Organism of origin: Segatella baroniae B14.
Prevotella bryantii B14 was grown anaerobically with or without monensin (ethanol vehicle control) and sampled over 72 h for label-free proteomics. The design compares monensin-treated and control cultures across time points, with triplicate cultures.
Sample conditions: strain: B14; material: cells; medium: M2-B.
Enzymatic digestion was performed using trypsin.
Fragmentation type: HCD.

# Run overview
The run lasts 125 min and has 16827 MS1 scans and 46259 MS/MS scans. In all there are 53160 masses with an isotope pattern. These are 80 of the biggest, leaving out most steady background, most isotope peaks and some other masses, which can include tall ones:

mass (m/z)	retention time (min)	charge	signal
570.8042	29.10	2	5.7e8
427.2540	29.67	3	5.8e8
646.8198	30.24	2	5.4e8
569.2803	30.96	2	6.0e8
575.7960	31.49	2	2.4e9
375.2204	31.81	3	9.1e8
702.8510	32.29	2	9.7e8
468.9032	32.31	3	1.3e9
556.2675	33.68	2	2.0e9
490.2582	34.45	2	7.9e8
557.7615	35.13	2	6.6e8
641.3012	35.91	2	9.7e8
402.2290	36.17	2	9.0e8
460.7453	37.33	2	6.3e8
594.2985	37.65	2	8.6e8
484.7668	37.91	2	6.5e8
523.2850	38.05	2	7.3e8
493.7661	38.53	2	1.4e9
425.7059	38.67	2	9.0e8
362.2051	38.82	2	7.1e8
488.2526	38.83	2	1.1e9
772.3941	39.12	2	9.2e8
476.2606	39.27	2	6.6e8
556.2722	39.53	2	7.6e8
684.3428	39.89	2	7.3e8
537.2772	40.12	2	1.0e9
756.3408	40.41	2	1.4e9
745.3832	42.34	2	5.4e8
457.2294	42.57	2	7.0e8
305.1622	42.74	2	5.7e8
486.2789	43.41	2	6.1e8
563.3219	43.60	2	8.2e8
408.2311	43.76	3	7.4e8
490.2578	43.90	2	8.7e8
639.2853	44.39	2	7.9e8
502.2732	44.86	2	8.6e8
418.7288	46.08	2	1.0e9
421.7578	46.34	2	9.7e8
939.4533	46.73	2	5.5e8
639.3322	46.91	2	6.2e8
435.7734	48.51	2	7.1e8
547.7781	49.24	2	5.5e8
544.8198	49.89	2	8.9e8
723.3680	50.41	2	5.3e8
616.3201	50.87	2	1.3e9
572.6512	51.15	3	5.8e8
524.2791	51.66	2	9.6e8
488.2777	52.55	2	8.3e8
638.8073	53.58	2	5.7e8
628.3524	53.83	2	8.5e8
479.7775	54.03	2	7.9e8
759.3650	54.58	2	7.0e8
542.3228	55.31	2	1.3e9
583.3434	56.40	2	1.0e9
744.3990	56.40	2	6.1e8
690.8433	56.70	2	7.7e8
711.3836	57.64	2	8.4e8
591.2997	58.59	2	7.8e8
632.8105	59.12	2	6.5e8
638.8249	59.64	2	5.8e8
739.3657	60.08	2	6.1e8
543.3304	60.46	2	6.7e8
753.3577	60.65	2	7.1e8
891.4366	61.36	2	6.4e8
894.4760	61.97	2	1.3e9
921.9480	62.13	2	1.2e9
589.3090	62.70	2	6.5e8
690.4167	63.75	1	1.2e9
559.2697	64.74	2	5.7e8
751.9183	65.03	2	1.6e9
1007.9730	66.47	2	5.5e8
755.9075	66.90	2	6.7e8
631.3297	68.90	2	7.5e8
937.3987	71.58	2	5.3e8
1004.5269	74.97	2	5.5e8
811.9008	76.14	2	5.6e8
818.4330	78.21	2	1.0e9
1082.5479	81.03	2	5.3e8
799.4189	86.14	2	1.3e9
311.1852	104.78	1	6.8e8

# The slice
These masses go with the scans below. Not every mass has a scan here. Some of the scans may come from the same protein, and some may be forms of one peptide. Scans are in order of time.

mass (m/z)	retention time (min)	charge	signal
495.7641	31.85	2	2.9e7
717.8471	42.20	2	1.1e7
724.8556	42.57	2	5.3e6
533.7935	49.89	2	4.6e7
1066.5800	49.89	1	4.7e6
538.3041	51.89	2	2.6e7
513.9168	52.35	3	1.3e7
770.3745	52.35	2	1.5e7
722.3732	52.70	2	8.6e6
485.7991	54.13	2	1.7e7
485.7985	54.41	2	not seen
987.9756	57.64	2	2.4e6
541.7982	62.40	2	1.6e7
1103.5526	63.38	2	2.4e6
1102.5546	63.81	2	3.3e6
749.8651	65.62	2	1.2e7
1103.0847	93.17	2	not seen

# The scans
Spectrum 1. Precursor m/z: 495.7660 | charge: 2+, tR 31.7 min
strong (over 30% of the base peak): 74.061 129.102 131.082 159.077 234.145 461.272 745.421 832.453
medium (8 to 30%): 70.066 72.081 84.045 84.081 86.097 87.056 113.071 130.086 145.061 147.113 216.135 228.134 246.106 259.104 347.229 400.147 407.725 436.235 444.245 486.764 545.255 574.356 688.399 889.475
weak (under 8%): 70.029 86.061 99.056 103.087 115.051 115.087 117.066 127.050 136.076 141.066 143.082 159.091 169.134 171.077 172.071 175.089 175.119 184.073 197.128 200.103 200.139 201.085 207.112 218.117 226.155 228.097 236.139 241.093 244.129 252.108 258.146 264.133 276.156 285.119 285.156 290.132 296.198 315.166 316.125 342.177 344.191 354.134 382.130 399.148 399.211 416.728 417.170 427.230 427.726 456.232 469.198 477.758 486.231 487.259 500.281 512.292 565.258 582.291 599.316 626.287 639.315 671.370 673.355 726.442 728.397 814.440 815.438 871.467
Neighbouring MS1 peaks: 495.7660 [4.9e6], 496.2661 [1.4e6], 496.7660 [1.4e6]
Assignment: TGSGNINLSK (high)
Peak identities: 74.061 is a1; 84.081 is imm. K-NH3; 86.097 is imm. L/I; 87.056 is imm. N; 117.066 is int GS-CO; 127.050 is int GS-H2O; 129.102 is y1-H2O; 130.086 is y1-NH3; 131.082 is a2; 141.066 is b2-H2O; 145.061 is int GS; 147.113 is y1; 159.077 is b2; 172.071 is int GN; 200.139 is int NI-CO; 216.135 is y2-H2O; 228.097 is b3-H2O; 228.134 is int NI; 234.145 is y2; 241.093 is int SGN-H2O; 246.106 is b3; 259.104 is int SGN; 285.119 is b4-H2O; 285.156 is int GNI; 315.166 is int NLS; 316.125 is int GSGN; 342.177 is int NIN; 347.229 is y3; 400.147 is b5-NH3; 407.725 is y8-H2O 2+; 416.728 is y8 2+; 417.170 is b5; 436.235 is y9-H2O 2+; 444.245 is y4-NH3; 461.272 is y4; 486.764 is p-H2O 2+; 574.356 is y5; 626.287 is b7-H2O; 671.370 is y6-NH3; 688.399 is y6; 728.397 is y7-NH3; 745.421 is y7; 814.440 is y8-H2O; 832.453 is y8; 871.467 is y9-H2O; 889.475 is y9

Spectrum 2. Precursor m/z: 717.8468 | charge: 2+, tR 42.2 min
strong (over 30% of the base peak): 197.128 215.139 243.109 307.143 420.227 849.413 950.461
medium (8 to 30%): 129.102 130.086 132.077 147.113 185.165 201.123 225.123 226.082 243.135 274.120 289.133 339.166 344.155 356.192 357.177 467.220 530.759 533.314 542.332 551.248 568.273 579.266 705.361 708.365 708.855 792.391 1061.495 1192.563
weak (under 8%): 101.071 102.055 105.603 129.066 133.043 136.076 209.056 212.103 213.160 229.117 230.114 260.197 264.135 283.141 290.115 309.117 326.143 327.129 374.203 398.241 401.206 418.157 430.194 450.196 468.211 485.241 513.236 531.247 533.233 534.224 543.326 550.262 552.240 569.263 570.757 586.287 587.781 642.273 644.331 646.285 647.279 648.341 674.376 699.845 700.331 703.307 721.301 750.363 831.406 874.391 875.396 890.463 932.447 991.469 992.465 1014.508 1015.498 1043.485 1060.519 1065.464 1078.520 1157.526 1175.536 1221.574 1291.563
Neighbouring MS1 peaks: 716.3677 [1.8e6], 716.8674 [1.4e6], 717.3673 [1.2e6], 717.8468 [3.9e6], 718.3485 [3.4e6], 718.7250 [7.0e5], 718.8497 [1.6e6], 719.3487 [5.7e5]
Assignment: EINQTGSGDIIC[+57.0215]K (high)
Peak identities: 101.071 is imm. Q; 102.055 is a1; 129.102 is y1-H2O; 130.086 is y1-NH3; 133.043 is imm. C(cam); 147.113 is y1; 201.123 is int DI-CO; 212.103 is int QT-H2O; 215.139 is a2; 225.123 is b2-H2O; 229.117 is int DI; 230.114 is int QT; 243.109 is int NQ; 243.135 is b2; 274.120 is int IC[+57.0215]; 289.133 is y2-H2O; 290.115 is y2-NH3; 307.143 is y2; 339.166 is b3-H2O; 344.155 is int NQT; 356.192 is int INQ; 357.177 is b3; 420.227 is y3; 467.220 is b4-H2O; 468.211 is b4-NH3; 530.759 is y10-H2O 2+; 531.247 is y10-NH3 2+; 533.314 is y4; 568.273 is b5-H2O; 586.287 is b5; 587.781 is y11-H2O 2+; 648.341 is y5; 705.361 is y6; 792.391 is y7; 831.406 is y8-H2O; 849.413 is y8; 932.447 is y9-H2O; 950.461 is y9; 1060.519 is y10-H2O; 1061.495 is y10-NH3; 1078.520 is y10; 1175.536 is y11-NH3; 1192.563 is y11

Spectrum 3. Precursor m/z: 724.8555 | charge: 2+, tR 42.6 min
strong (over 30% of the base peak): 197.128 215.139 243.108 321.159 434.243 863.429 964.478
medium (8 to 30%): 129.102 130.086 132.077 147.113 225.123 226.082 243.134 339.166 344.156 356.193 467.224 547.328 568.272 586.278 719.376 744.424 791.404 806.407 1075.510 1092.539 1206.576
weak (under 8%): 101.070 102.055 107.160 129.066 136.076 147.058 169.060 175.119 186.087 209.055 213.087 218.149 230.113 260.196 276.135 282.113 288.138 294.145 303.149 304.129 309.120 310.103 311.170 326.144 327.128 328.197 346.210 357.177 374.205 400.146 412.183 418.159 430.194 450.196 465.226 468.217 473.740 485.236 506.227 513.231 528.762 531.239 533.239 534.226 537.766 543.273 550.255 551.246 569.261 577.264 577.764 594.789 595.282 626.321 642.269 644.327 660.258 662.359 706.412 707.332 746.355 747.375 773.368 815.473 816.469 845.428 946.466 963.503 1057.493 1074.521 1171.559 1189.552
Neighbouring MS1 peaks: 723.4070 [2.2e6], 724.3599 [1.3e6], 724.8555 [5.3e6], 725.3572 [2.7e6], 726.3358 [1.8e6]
Against scan 2, the neutral mass is about 14.02 Da heavier. The peaks in common include scan 2's b2, b3, b5 and y1. Moved by the same mass: scan 2's y2 to 321.159, y3 to 434.243, y4 to 547.328, y5 to 662.359, y6 to 719.376.
Assignment: EINQTGSGDIIC[+71.0371]K (medium)
Peak identities: 101.070 is imm. Q; 102.055 is a1; 129.102 is y1-H2O; 130.086 is y1-NH3; 147.113 is y1; 215.139 is a2; 225.123 is b2-H2O; 230.113 is int QT; 243.108 is int NQ; 243.134 is b2; 288.138 is int IC[+71.0371]; 303.149 is y2-H2O; 304.129 is y2-NH3; 321.159 is y2; 326.144 is int NQT-H2O; 339.166 is b3-H2O; 344.156 is int NQT; 356.193 is int INQ; 357.177 is b3; 434.243 is y3; 467.224 is b4-H2O; 473.740 is y9-H2O 2+; 485.236 is b4; 537.766 is y10-H2O 2+; 547.328 is y4; 568.272 is b5-H2O; 569.261 is b5-NH3; 586.278 is b5; 594.789 is y11-H2O 2+; 595.282 is y11-NH3 2+; 662.359 is y5; 719.376 is y6; 806.407 is y7; 863.429 is y8; 946.466 is y9-H2O; 964.478 is y9; 1074.521 is y10-H2O; 1075.510 is y10-NH3; 1092.539 is y10; 1189.552 is y11-NH3; 1206.576 is y11

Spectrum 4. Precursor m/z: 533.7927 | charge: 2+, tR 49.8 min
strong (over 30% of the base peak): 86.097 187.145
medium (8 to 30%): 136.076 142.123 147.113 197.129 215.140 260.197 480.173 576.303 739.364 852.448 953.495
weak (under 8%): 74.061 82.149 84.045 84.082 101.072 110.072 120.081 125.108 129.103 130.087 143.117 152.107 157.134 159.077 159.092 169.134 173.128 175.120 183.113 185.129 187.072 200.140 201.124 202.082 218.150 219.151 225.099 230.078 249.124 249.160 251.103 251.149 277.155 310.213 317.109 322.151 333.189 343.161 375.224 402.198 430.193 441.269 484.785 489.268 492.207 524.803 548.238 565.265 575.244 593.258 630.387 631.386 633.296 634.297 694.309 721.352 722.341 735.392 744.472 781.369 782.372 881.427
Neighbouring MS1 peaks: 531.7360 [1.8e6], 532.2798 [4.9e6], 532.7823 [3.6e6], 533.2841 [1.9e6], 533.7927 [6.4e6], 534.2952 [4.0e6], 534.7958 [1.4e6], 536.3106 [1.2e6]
Assignment: ITIYSNDIK (high)
Peak identities: 74.061 is imm. T; 84.082 is imm. K-NH3; 86.097 is imm. L/I; 129.103 is y1-H2O; 130.087 is y1-NH3; 136.076 is imm. Y; 147.113 is y1; 187.145 is a2; 197.129 is b2-H2O; 202.082 is int SN; 215.140 is b2; 230.078 is int ND; 249.160 is int IY-CO; 251.103 is int YS; 260.197 is y2; 277.155 is int IY; 310.213 is b3-H2O; 317.109 is int SND; 343.161 is int NDI; 375.224 is y3; 430.193 is int SNDI; 480.173 is int YSND; 489.268 is y4; 576.303 is y5; 721.352 is y6-H2O; 722.341 is y6-NH3; 739.364 is y6; 852.448 is y7; 953.495 is y8

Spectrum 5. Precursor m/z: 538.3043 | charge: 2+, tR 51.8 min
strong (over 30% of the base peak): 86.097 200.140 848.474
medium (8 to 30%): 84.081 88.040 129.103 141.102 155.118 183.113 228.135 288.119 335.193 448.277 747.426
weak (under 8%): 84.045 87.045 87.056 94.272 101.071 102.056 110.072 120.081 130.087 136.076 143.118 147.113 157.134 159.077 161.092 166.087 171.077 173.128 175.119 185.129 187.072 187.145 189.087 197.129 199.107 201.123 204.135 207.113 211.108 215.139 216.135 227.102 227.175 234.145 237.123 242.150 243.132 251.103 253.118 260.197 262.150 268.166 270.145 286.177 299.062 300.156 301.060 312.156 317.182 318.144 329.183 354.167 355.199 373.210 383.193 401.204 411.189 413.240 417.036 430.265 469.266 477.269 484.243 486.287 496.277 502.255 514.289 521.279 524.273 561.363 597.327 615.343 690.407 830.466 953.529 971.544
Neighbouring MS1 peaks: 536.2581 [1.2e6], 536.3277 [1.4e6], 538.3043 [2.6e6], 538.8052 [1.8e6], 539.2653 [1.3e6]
Assignment: NITGEILTSK (high)
Peak identities: 84.045 is imm. E-H2O; 84.081 is imm. K-NH3; 86.097 is imm. L/I; 87.056 is a1; 102.056 is imm. E; 129.103 is y1-H2O; 130.087 is y1-NH3; 147.113 is y1; 159.077 is int TG; 161.092 is int TS-CO; 171.077 is int TS-H2O; 187.072 is int GE; 187.145 is int IT-CO; 189.087 is int TS; 197.129 is int IT-H2O; 200.140 is a2; 211.108 is b2-NH3; 215.139 is int IT; 216.135 is y2-H2O; 227.175 is int IL; 228.135 is b2; 234.145 is y2; 243.132 is int EI; 288.119 is int TGE; 300.156 is int GEI; 312.156 is b3-NH3; 317.182 is y3-H2O; 329.183 is b3; 335.193 is y3; 401.204 is int ITGE; 413.240 is int GEIL; 430.265 is y4-H2O; 448.277 is y4; 561.363 is y5; 690.407 is y6; 747.426 is y7; 830.466 is y8-H2O; 848.474 is y8

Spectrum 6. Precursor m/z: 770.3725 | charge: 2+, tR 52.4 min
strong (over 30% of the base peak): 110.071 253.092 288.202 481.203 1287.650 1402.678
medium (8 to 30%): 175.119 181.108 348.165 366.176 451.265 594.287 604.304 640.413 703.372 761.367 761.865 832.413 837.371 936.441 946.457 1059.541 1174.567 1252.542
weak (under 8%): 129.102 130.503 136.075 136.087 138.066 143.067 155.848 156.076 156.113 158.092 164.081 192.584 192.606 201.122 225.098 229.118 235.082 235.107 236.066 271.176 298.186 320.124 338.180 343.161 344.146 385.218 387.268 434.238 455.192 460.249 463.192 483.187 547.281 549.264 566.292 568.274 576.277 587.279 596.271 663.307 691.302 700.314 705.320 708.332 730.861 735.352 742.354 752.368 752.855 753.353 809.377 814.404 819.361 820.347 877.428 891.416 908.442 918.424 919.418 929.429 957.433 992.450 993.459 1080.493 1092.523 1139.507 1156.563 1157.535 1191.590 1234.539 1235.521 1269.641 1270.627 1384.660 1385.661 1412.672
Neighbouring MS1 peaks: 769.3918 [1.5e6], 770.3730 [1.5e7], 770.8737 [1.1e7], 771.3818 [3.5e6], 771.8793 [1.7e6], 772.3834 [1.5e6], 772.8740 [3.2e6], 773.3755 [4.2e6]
Assignment: HDLDLNEVGSGDIR (high)
Peak identities: 110.071 is imm. H; 158.092 is y1-NH3; 175.119 is y1; 201.122 is int DL-CO; 225.098 is a2; 229.118 is int DL; 235.082 is b2-H2O; 253.092 is b2; 271.176 is y2-NH3; 288.202 is y2; 338.180 is a3; 343.161 is int DLN; 344.146 is int DLD; 348.165 is b3-H2O; 366.176 is b3; 385.218 is y3-H2O; 460.249 is y4; 463.192 is b4-H2O; 481.203 is b4; 547.281 is y5; 566.292 is a5; 576.277 is b5-H2O; 587.279 is y6-NH3; 594.287 is b5; 604.304 is y6; 691.302 is b6-NH3; 703.372 is y7; 708.332 is b6; 761.367 is p-H2O 2+; 761.865 is p-NH3 2+; 809.377 is a7; 814.404 is y8-H2O; 819.361 is b7-H2O; 820.347 is b7-NH3; 832.413 is y8; 837.371 is b7; 908.442 is a8; 918.424 is b8-H2O; 919.418 is b8-NH3; 929.429 is y9-NH3; 936.441 is b8; 946.457 is y9; 993.459 is b9; 1059.541 is y10; 1080.493 is b10; 1156.563 is y11-H2O; 1157.535 is y11-NH3; 1174.567 is y11; 1234.539 is b12-H2O; 1235.521 is b12-NH3; 1252.542 is b12; 1269.641 is y12-H2O; 1270.627 is y12-NH3; 1287.650 is y12; 1384.660 is y13-H2O; 1385.661 is y13-NH3; 1402.678 is y13

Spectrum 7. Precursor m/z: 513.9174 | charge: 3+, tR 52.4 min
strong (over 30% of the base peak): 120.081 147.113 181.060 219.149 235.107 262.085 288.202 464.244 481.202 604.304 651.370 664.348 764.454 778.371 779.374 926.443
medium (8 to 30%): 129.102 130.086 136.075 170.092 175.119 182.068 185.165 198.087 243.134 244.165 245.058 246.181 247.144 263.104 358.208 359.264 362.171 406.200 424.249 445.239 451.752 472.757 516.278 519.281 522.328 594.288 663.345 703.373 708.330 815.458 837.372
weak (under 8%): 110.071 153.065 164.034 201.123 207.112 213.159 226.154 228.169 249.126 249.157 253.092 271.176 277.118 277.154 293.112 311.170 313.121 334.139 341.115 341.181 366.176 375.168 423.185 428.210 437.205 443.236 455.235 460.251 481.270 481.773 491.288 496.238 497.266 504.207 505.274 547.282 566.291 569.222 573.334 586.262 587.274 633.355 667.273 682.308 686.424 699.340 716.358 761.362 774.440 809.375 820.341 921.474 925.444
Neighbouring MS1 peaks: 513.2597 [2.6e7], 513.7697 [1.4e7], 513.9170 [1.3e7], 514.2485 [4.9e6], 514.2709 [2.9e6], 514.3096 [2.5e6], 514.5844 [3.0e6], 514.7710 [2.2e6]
The same neutral mass as scan 6, in a different charge state and at about the same time. The peaks in common include that scan's b6, b7, y1, y2, y4, y5, y6 and y7.
Assignment: HDLDLNEVGSGDIR (high)
Peak identities: 110.071 is imm. H; 175.119 is y1; 253.092 is b2; 271.176 is y2-NH3; 288.202 is y2; 366.176 is b3; 460.251 is y4; 481.202 is b4; 547.282 is y5; 566.291 is a5; 587.274 is y6-NH3; 594.288 is b5; 604.304 is y6; 703.373 is y7; 708.330 is b6; 809.375 is a7; 820.341 is b7-NH3; 837.372 is b7
Probable co-eluting peptide: VFDFASNPK, 2+, precursor 512.76. Ions: 147.113 is y1; 244.165 is y2; 247.144 is b2; 358.208 is y3; 362.171 is b3; 445.239 is y4; 516.278 is y5; 663.345 is y6; 778.371 is y7; 925.444 is y8

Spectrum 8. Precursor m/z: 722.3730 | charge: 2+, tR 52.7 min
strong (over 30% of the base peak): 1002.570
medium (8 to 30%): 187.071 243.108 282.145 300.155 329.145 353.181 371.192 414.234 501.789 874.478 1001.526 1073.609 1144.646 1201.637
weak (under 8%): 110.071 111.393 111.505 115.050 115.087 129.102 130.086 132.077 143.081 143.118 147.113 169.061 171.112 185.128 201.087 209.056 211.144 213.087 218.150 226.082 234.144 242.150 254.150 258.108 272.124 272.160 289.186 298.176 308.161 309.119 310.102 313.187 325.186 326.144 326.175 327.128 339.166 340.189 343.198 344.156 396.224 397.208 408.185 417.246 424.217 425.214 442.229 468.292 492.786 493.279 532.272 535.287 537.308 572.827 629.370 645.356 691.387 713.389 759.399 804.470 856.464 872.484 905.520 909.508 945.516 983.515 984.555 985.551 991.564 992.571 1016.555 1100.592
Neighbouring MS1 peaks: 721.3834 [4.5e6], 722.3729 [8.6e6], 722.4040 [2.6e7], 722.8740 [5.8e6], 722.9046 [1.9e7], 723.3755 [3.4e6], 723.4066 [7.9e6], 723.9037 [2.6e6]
Assignment: NQTVEINLDGAAAK (high)
Peak identities: 129.102 is y1-H2O; 130.086 is y1-NH3; 147.113 is y1; 218.150 is y2; 226.082 is b2-NH3; 243.108 is b2; 272.160 is y3-NH3; 289.186 is y3; 326.144 is b3-H2O; 327.128 is b3-NH3; 343.198 is y4-NH3; 344.156 is b3; 417.246 is y5; 425.214 is b4-H2O; 532.272 is y6; 645.356 is y7; 759.399 is y8; 872.484 is y9; 983.515 is y10-H2O; 1001.526 is y10; 1100.592 is y11; 1201.637 is y12
Probable co-eluting peptide: EGIAAPTIRPGFSK, 2+, precursor 722.40. Ions: 187.071 is b2; 234.144 is y2; 300.155 is b3; 371.192 is b4; 442.229 is b5; 535.287 is y5; 691.387 is y6; 804.470 is y7; 905.520 is y8; 909.508 is b9; 1002.570 is y9; 1073.609 is y10; 1144.646 is y11

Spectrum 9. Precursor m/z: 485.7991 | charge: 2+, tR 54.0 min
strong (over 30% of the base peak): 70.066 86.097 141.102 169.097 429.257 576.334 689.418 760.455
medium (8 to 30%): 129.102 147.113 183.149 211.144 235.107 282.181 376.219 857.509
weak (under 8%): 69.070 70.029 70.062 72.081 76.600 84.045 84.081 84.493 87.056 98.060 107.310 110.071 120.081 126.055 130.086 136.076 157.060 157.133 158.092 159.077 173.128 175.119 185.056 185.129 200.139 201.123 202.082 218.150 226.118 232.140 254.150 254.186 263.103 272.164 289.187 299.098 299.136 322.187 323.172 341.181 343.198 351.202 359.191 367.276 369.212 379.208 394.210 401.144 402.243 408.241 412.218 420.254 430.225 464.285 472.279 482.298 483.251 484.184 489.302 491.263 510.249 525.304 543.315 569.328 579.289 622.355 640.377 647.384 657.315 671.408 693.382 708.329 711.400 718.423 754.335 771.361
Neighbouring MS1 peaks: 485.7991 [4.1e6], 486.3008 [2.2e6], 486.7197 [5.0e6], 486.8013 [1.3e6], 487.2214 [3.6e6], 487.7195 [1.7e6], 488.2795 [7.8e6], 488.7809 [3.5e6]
Assignment: IPAISISAAK (high)
Peak identities: 70.066 is imm. P; 84.081 is imm. K-NH3; 86.097 is imm. L/I; 129.102 is y1-H2O; 130.086 is y1-NH3; 141.102 is int PA-CO; 147.113 is y1; 157.133 is int AI-CO; 159.077 is int SA; 169.097 is int PA; 183.149 is a2; 185.129 is int AI; 200.139 is y2-H2O; 201.123 is y2-NH3; 211.144 is b2; 218.150 is y2; 254.186 is a3; 282.181 is b3; 289.187 is y3; 343.198 is int ISAA; 359.191 is y4-NH3; 369.212 is int PAIS; 376.219 is y4; 420.254 is y9-H2O 2+; 429.257 is y9 2+; 464.285 is b5-H2O; 472.279 is y5-NH3; 482.298 is b5; 489.302 is y5; 569.328 is int PAISIS; 576.334 is y6; 671.408 is y7-H2O; 689.418 is y7; 760.455 is y8; 857.509 is y9
Probable co-eluting peptide: SNNFMFGR, 2+, precursor 486.72. Ions: 175.119 is y1; 202.082 is b2; 232.140 is y2; 379.208 is y3; 510.249 is y4; 657.315 is y5; 771.361 is y6

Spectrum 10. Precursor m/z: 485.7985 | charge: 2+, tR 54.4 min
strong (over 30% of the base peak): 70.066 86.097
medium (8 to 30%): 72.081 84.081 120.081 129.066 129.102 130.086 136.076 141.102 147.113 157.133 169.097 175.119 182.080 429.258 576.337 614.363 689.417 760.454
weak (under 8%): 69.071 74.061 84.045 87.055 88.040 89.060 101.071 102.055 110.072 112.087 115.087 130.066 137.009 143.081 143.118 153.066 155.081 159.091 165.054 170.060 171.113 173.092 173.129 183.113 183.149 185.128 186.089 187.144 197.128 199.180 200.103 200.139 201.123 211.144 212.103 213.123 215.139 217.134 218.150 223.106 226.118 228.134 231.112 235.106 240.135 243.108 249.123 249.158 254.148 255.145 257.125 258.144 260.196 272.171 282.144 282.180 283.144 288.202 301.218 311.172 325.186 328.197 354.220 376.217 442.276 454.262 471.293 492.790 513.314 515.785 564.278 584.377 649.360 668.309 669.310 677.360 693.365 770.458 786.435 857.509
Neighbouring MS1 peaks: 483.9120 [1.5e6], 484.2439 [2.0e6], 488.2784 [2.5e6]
The same precursor as scan 9 and at about the same time. Recurring here: that scan's y1, y2, y4, y6, y7, y8, y9 and y9 2+.
Assignment: IPAISISAAK (high)
Peak identities: 70.066 is imm. P; 84.081 is imm. K-NH3; 86.097 is imm. L/I; 129.102 is y1-H2O; 130.086 is y1-NH3; 147.113 is y1; 183.149 is a2; 200.139 is y2-H2O; 201.123 is y2-NH3; 211.144 is b2; 218.150 is y2; 282.180 is b3; 376.217 is y4; 429.258 is y9 2+; 471.293 is y5-H2O; 576.337 is y6; 689.417 is y7; 760.454 is y8; 857.509 is y9

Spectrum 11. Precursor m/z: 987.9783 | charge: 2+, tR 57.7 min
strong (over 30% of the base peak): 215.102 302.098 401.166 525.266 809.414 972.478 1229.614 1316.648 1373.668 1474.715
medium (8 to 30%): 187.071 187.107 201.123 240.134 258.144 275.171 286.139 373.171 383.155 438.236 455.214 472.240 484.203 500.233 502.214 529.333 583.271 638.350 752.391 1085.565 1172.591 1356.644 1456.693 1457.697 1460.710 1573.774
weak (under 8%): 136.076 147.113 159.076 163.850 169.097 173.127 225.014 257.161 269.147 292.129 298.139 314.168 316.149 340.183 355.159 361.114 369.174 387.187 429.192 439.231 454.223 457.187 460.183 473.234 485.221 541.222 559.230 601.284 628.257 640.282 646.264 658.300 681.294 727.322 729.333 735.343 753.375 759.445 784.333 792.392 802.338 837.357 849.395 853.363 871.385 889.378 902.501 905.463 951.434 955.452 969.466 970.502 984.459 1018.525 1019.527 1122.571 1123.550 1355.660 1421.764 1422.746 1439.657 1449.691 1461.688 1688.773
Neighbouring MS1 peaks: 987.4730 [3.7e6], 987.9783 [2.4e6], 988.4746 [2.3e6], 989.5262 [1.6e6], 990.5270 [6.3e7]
Assignment: VDADVTGSGSIYGNLSYQK selected as M+1 (high)
Peak identities: 136.076 is imm. Y; 147.113 is y1; 159.076 is int TG; 173.127 is int VT-CO; 187.071 is int DA; 187.107 is a2; 201.123 is int VT; 215.102 is b2; 257.161 is y2-H2O; 258.144 is a3; 275.171 is y2; 286.139 is b3; 292.129 is int YQ; 298.139 is int DVT-H2O; 302.098 is int DAD; 316.149 is int DVT; 373.171 is a4; 383.155 is b4-H2O; 387.187 is int ADVT; 401.166 is b4; 438.236 is y3; 472.240 is a5; 500.233 is b5; 525.266 is y4; 583.271 is b6-H2O; 601.284 is b6; 638.350 is y5; 658.300 is b7; 727.322 is b8-H2O; 752.391 is y6; 792.392 is y7-NH3; 809.414 is y7; 871.385 is b10-H2O; 955.452 is y8-NH3; 972.478 is y8; 984.459 is b11-H2O; 1085.565 is y9; 1172.591 is y10; 1229.614 is y11; 1316.648 is y12; 1355.660 is y13-H2O; 1356.644 is y13-NH3; 1373.668 is y13; 1449.691 is b15; 1456.693 is y14-H2O; 1457.697 is y14-NH3; 1474.715 is y14; 1573.774 is y15

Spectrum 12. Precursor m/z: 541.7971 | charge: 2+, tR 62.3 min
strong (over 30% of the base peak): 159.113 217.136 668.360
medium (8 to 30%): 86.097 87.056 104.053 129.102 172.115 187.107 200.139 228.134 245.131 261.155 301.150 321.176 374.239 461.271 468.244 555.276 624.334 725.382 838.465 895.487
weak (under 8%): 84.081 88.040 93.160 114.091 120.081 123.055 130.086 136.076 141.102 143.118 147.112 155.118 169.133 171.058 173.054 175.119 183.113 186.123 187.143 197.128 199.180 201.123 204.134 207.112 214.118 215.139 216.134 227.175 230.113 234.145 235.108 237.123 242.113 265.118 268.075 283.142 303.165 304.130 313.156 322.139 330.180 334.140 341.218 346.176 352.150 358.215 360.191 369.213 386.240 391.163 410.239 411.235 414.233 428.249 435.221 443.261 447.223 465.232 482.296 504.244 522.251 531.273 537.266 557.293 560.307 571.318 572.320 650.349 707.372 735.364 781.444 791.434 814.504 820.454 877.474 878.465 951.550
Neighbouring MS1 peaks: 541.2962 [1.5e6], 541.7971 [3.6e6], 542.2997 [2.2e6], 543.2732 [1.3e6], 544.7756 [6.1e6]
Assignment: SVNILSFSSK selected as M+1 (high)
Peak identities: 84.081 is imm. K-NH3; 86.097 is imm. L/I; 87.056 is imm. N; 120.081 is imm. F; 129.102 is y1-H2O; 130.086 is y1-NH3; 147.112 is y1; 159.113 is a2; 183.113 is int LS-H2O; 186.123 is int VN-CO; 187.107 is b2; 199.180 is int IL-CO; 200.139 is int NI-CO; 201.123 is int LS; 207.112 is int SF-CO; 214.118 is int VN; 216.134 is y2-H2O; 227.175 is int IL; 228.134 is int NI; 234.145 is y2; 235.108 is int SF; 283.142 is b3-H2O; 301.150 is b3; 303.165 is y3-H2O; 304.130 is int SFS-H2O; 321.176 is y3; 322.139 is int SFS; 341.218 is int NIL; 386.240 is a4; 414.233 is b4; 428.249 is int NILS; 435.221 is int LSFS; 468.244 is y4; 537.266 is y5-H2O; 555.276 is y5; 650.349 is y6-H2O; 668.360 is y6; 781.444 is y7; 877.474 is y8-H2O; 878.465 is y8-NH3; 895.487 is y8

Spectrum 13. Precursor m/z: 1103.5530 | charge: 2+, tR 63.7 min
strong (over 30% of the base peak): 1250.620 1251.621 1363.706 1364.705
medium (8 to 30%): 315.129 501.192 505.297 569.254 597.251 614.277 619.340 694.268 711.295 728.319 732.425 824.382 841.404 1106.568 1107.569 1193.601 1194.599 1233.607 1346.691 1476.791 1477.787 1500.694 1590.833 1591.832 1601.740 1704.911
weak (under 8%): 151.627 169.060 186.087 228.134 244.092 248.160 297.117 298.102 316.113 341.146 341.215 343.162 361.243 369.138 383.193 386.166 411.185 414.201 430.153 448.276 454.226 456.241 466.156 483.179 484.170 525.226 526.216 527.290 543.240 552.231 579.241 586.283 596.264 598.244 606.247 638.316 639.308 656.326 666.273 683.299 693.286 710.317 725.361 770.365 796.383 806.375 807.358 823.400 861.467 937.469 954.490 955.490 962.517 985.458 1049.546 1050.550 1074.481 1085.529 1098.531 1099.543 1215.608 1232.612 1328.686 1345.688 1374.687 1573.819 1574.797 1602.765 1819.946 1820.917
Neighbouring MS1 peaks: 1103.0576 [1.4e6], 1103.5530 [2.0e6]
Assignment: ANEADLNIIGSGSTEINGSITK selected as M+2 (high)
Peak identities: 169.060 is b2-NH3; 186.087 is b2; 228.134 is int LN; 244.092 is int NE; 248.160 is y2; 297.117 is b3-H2O; 298.102 is b3-NH3; 315.129 is b3; 316.113 is int EAD; 341.215 is int LNI; 343.162 is int DLN; 361.243 is y3; 369.138 is b4-NH3; 386.166 is b4; 414.201 is int ADLN; 448.276 is y4; 456.241 is int DLNI; 483.179 is b5-H2O; 484.170 is b5-NH3; 501.192 is b5; 505.297 is y5; 586.283 is a6; 596.264 is b6-H2O; 597.251 is b6-NH3; 614.277 is b6; 619.340 is y6; 711.295 is b7-NH3; 728.319 is b7; 732.425 is y7; 823.400 is b8-H2O; 824.382 is b8-NH3; 841.404 is b8; 861.467 is y8; 937.469 is b9-NH3; 954.490 is b9; 955.490 is b9 iso1; 962.517 is y9; 1049.546 is y10; 1050.550 is y10 iso1; 1098.531 is b11; 1099.543 is b11 iso1; 1106.568 is y11; 1107.569 is y11 iso1; 1193.601 is y12; 1194.599 is y12 iso1; 1232.612 is y13-H2O; 1233.607 is y13-H2O iso1; 1250.620 is y13; 1251.621 is y13 iso1; 1345.688 is y14-H2O; 1346.691 is y14-H2O iso1; 1363.706 is y14; 1364.705 is y14 iso1; 1476.791 is y15; 1477.787 is y15 iso1; 1590.833 is y16; 1591.832 is y16 iso1

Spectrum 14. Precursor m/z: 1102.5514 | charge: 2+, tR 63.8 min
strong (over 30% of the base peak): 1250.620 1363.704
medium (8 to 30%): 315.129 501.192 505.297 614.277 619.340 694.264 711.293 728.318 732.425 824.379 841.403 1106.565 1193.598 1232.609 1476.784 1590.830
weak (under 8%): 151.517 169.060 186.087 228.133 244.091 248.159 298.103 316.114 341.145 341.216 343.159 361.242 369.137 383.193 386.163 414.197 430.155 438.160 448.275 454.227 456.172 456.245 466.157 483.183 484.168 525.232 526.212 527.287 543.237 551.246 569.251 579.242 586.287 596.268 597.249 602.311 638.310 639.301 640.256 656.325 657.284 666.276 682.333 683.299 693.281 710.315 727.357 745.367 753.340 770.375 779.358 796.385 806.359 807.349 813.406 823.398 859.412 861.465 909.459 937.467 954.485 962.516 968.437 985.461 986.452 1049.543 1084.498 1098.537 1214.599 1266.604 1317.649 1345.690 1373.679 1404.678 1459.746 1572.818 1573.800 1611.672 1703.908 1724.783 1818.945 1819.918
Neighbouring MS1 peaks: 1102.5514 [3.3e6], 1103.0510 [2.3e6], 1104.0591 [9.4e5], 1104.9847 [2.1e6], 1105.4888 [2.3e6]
Assignment: ANEADLNIIGSGSTEINGSITK (high)
Peak identities: 169.060 is b2-NH3; 186.087 is b2; 228.133 is int LN; 244.091 is int NE; 248.159 is y2; 298.103 is b3-NH3; 315.129 is b3; 316.114 is int EAD; 341.216 is int LNI; 343.159 is int DLN; 361.242 is y3; 369.137 is b4-NH3; 386.163 is b4; 414.197 is int ADLN; 430.155 is int NEAD; 448.275 is y4; 456.245 is int DLNI; 483.183 is b5-H2O; 484.168 is b5-NH3; 501.192 is b5; 505.297 is y5; 596.268 is b6-H2O; 597.249 is b6-NH3; 602.311 is y6-NH3; 614.277 is b6; 619.340 is y6; 710.315 is b7-H2O; 711.293 is b7-NH3; 728.318 is b7; 732.425 is y7; 813.406 is a8; 823.398 is b8-H2O; 824.379 is b8-NH3; 841.403 is b8; 861.465 is y8; 937.467 is b9-NH3; 954.485 is b9; 962.516 is y9; 1049.543 is y10; 1098.537 is b11; 1106.565 is y11; 1193.598 is y12; 1232.609 is y13-H2O; 1250.620 is y13; 1345.690 is y14-H2O; 1363.704 is y14; 1476.784 is y15; 1572.818 is y16-H2O; 1573.800 is y16-NH3; 1590.830 is y16; 1703.908 is y17; 1818.945 is y18

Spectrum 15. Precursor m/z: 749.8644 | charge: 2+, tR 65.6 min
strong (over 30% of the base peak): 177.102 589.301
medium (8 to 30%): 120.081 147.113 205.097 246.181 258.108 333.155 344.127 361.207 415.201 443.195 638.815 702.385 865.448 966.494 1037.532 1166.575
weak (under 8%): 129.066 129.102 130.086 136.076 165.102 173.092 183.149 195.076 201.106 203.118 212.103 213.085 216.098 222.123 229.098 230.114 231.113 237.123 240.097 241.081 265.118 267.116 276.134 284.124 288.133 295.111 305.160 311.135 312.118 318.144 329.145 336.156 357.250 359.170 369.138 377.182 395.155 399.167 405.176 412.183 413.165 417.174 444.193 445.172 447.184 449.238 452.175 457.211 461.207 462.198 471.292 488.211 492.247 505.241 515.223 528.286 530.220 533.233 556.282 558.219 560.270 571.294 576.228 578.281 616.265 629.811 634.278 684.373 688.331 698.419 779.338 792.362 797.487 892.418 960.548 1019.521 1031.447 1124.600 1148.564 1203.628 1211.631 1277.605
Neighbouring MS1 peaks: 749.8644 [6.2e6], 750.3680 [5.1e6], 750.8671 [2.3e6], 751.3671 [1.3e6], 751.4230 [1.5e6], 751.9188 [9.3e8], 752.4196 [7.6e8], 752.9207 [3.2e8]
Assignment: GFQEATYLPMDVK (high)
Peak identities: 120.081 is imm. F; 129.102 is y1-H2O; 130.086 is y1-NH3; 136.076 is imm. Y; 147.113 is y1; 173.092 is int AT; 177.102 is a2; 201.106 is int PM-CO; 205.097 is b2; 229.098 is int PM; 230.114 is int QE-CO; 237.123 is int TY-CO; 240.097 is int QE-H2O; 246.181 is y2; 258.108 is int QE; 265.118 is int TY; 276.134 is int FQ; 305.160 is a3; 311.135 is int QEA-H2O; 318.144 is int ATY-H2O; 329.145 is int QEA; 333.155 is b3; 336.156 is int ATY; 344.127 is int PMD; 361.207 is y3; 405.176 is int FQE; 443.195 is int PMDV; 445.172 is b4-NH3; 449.238 is int ATYL; 457.211 is int LPMD; 462.198 is b4; 492.247 is y4; 505.241 is a5; 515.223 is b5-H2O; 533.233 is b5; 571.294 is y5-H2O; 589.301 is y5; 616.265 is b6-H2O; 634.278 is b6; 638.815 is y11-H2O 2+; 684.373 is y6-H2O; 702.385 is y6; 779.338 is b7-H2O; 865.448 is y7; 892.418 is b8-H2O; 966.494 is y8; 1019.521 is y9-H2O; 1037.532 is y9; 1148.564 is y10-H2O; 1166.575 is y10; 1277.605 is y11-NH3
Probable co-eluting peptide: M[+15.9949]FGDAYVNINPIK, 2+, precursor 749.37. Ions: 295.111 is b2; 357.250 is y3; 471.292 is y4; 698.419 is y6; 797.487 is y7; 960.548 is y8; 1203.628 is y11

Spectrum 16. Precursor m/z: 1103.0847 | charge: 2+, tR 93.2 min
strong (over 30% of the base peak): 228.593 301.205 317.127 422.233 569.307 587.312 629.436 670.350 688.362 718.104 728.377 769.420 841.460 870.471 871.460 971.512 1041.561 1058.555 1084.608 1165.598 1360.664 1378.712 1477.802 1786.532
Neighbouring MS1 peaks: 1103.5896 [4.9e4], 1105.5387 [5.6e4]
Assignment: MANIAQVVNVLQSM[+15.9949]ILTDTK (low)
Peak identities: 317.127 is b3; 728.377 is b7; 1165.598 is y10; 1378.712 is y12; 1477.802 is y13

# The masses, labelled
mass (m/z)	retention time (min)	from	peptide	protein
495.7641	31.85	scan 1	TGSGNINLSK	Putative lipoprotein (D8DVY5)
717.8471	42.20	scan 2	EINQTGSGDIIC[+57.0215]K	Putative lipoprotein (D8DVY5)
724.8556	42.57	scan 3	EINQTGSGDIIC[+71.0371]K (uncertain)	Putative lipoprotein (D8DVY5), if the peptide is right
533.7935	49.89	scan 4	ITIYSNDIK	Putative lipoprotein (D8DVY5)
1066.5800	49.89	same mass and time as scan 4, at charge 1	ITIYSNDIK	Putative lipoprotein (D8DVY5)
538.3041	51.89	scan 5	NITGEILTSK	non-reducing end alpha-L-arabinofuranosidase (D8DYQ2)
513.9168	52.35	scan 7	HDLDLNEVGSGDIR	Putative lipoprotein (D8DVY5)
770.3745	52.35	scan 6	HDLDLNEVGSGDIR	Putative lipoprotein (D8DVY5)
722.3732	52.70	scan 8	NQTVEINLDGAAAK	non-reducing end alpha-L-arabinofuranosidase (D8DYQ2)
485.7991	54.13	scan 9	IPAISISAAK	non-reducing end alpha-L-arabinofuranosidase (D8DYQ2)
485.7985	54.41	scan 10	IPAISISAAK	non-reducing end alpha-L-arabinofuranosidase (D8DYQ2)
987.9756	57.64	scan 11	VDADVTGSGSIYGNLSYQK selected as M+1	Putative lipoprotein (D8DVY5)
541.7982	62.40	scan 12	SVNILSFSSK selected as M+1	Putative lipoprotein (D8DVY5)
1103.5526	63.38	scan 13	ANEADLNIIGSGSTEINGSITK selected as M+2	Putative lipoprotein (D8DVY5)
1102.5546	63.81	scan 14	ANEADLNIIGSGSTEINGSITK	Putative lipoprotein (D8DVY5)
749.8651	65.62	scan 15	GFQEATYLPMDVK	non-reducing end alpha-L-arabinofuranosidase (D8DYQ2)
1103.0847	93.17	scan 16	MANIAQVVNVLQSM[+15.9949]ILTDTK (uncertain)	non-reducing end alpha-L-arabinofuranosidase (D8DYQ2), if the peptide is right

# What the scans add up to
- Scans 1, 2, 4, 6, 7, 11, 12, 13 and 14: 7 peptides of Putative lipoprotein (PBR_1422, D8DVY5, Segatella baroniae). These scans cover residues 24-33, 106-127, 133-146, 172-212 and 218-227 of its 228 residues. Scan 3 may belong here too.
- Scans 5, 8, 9, 10 and 15: 4 peptides of non-reducing end alpha-L-arabinofuranosidase (PBR_2547, D8DYQ2, Segatella baroniae). These scans cover residues 398-410, 429-438 and 456-479 of its 523 residues. Scan 16 may belong here too.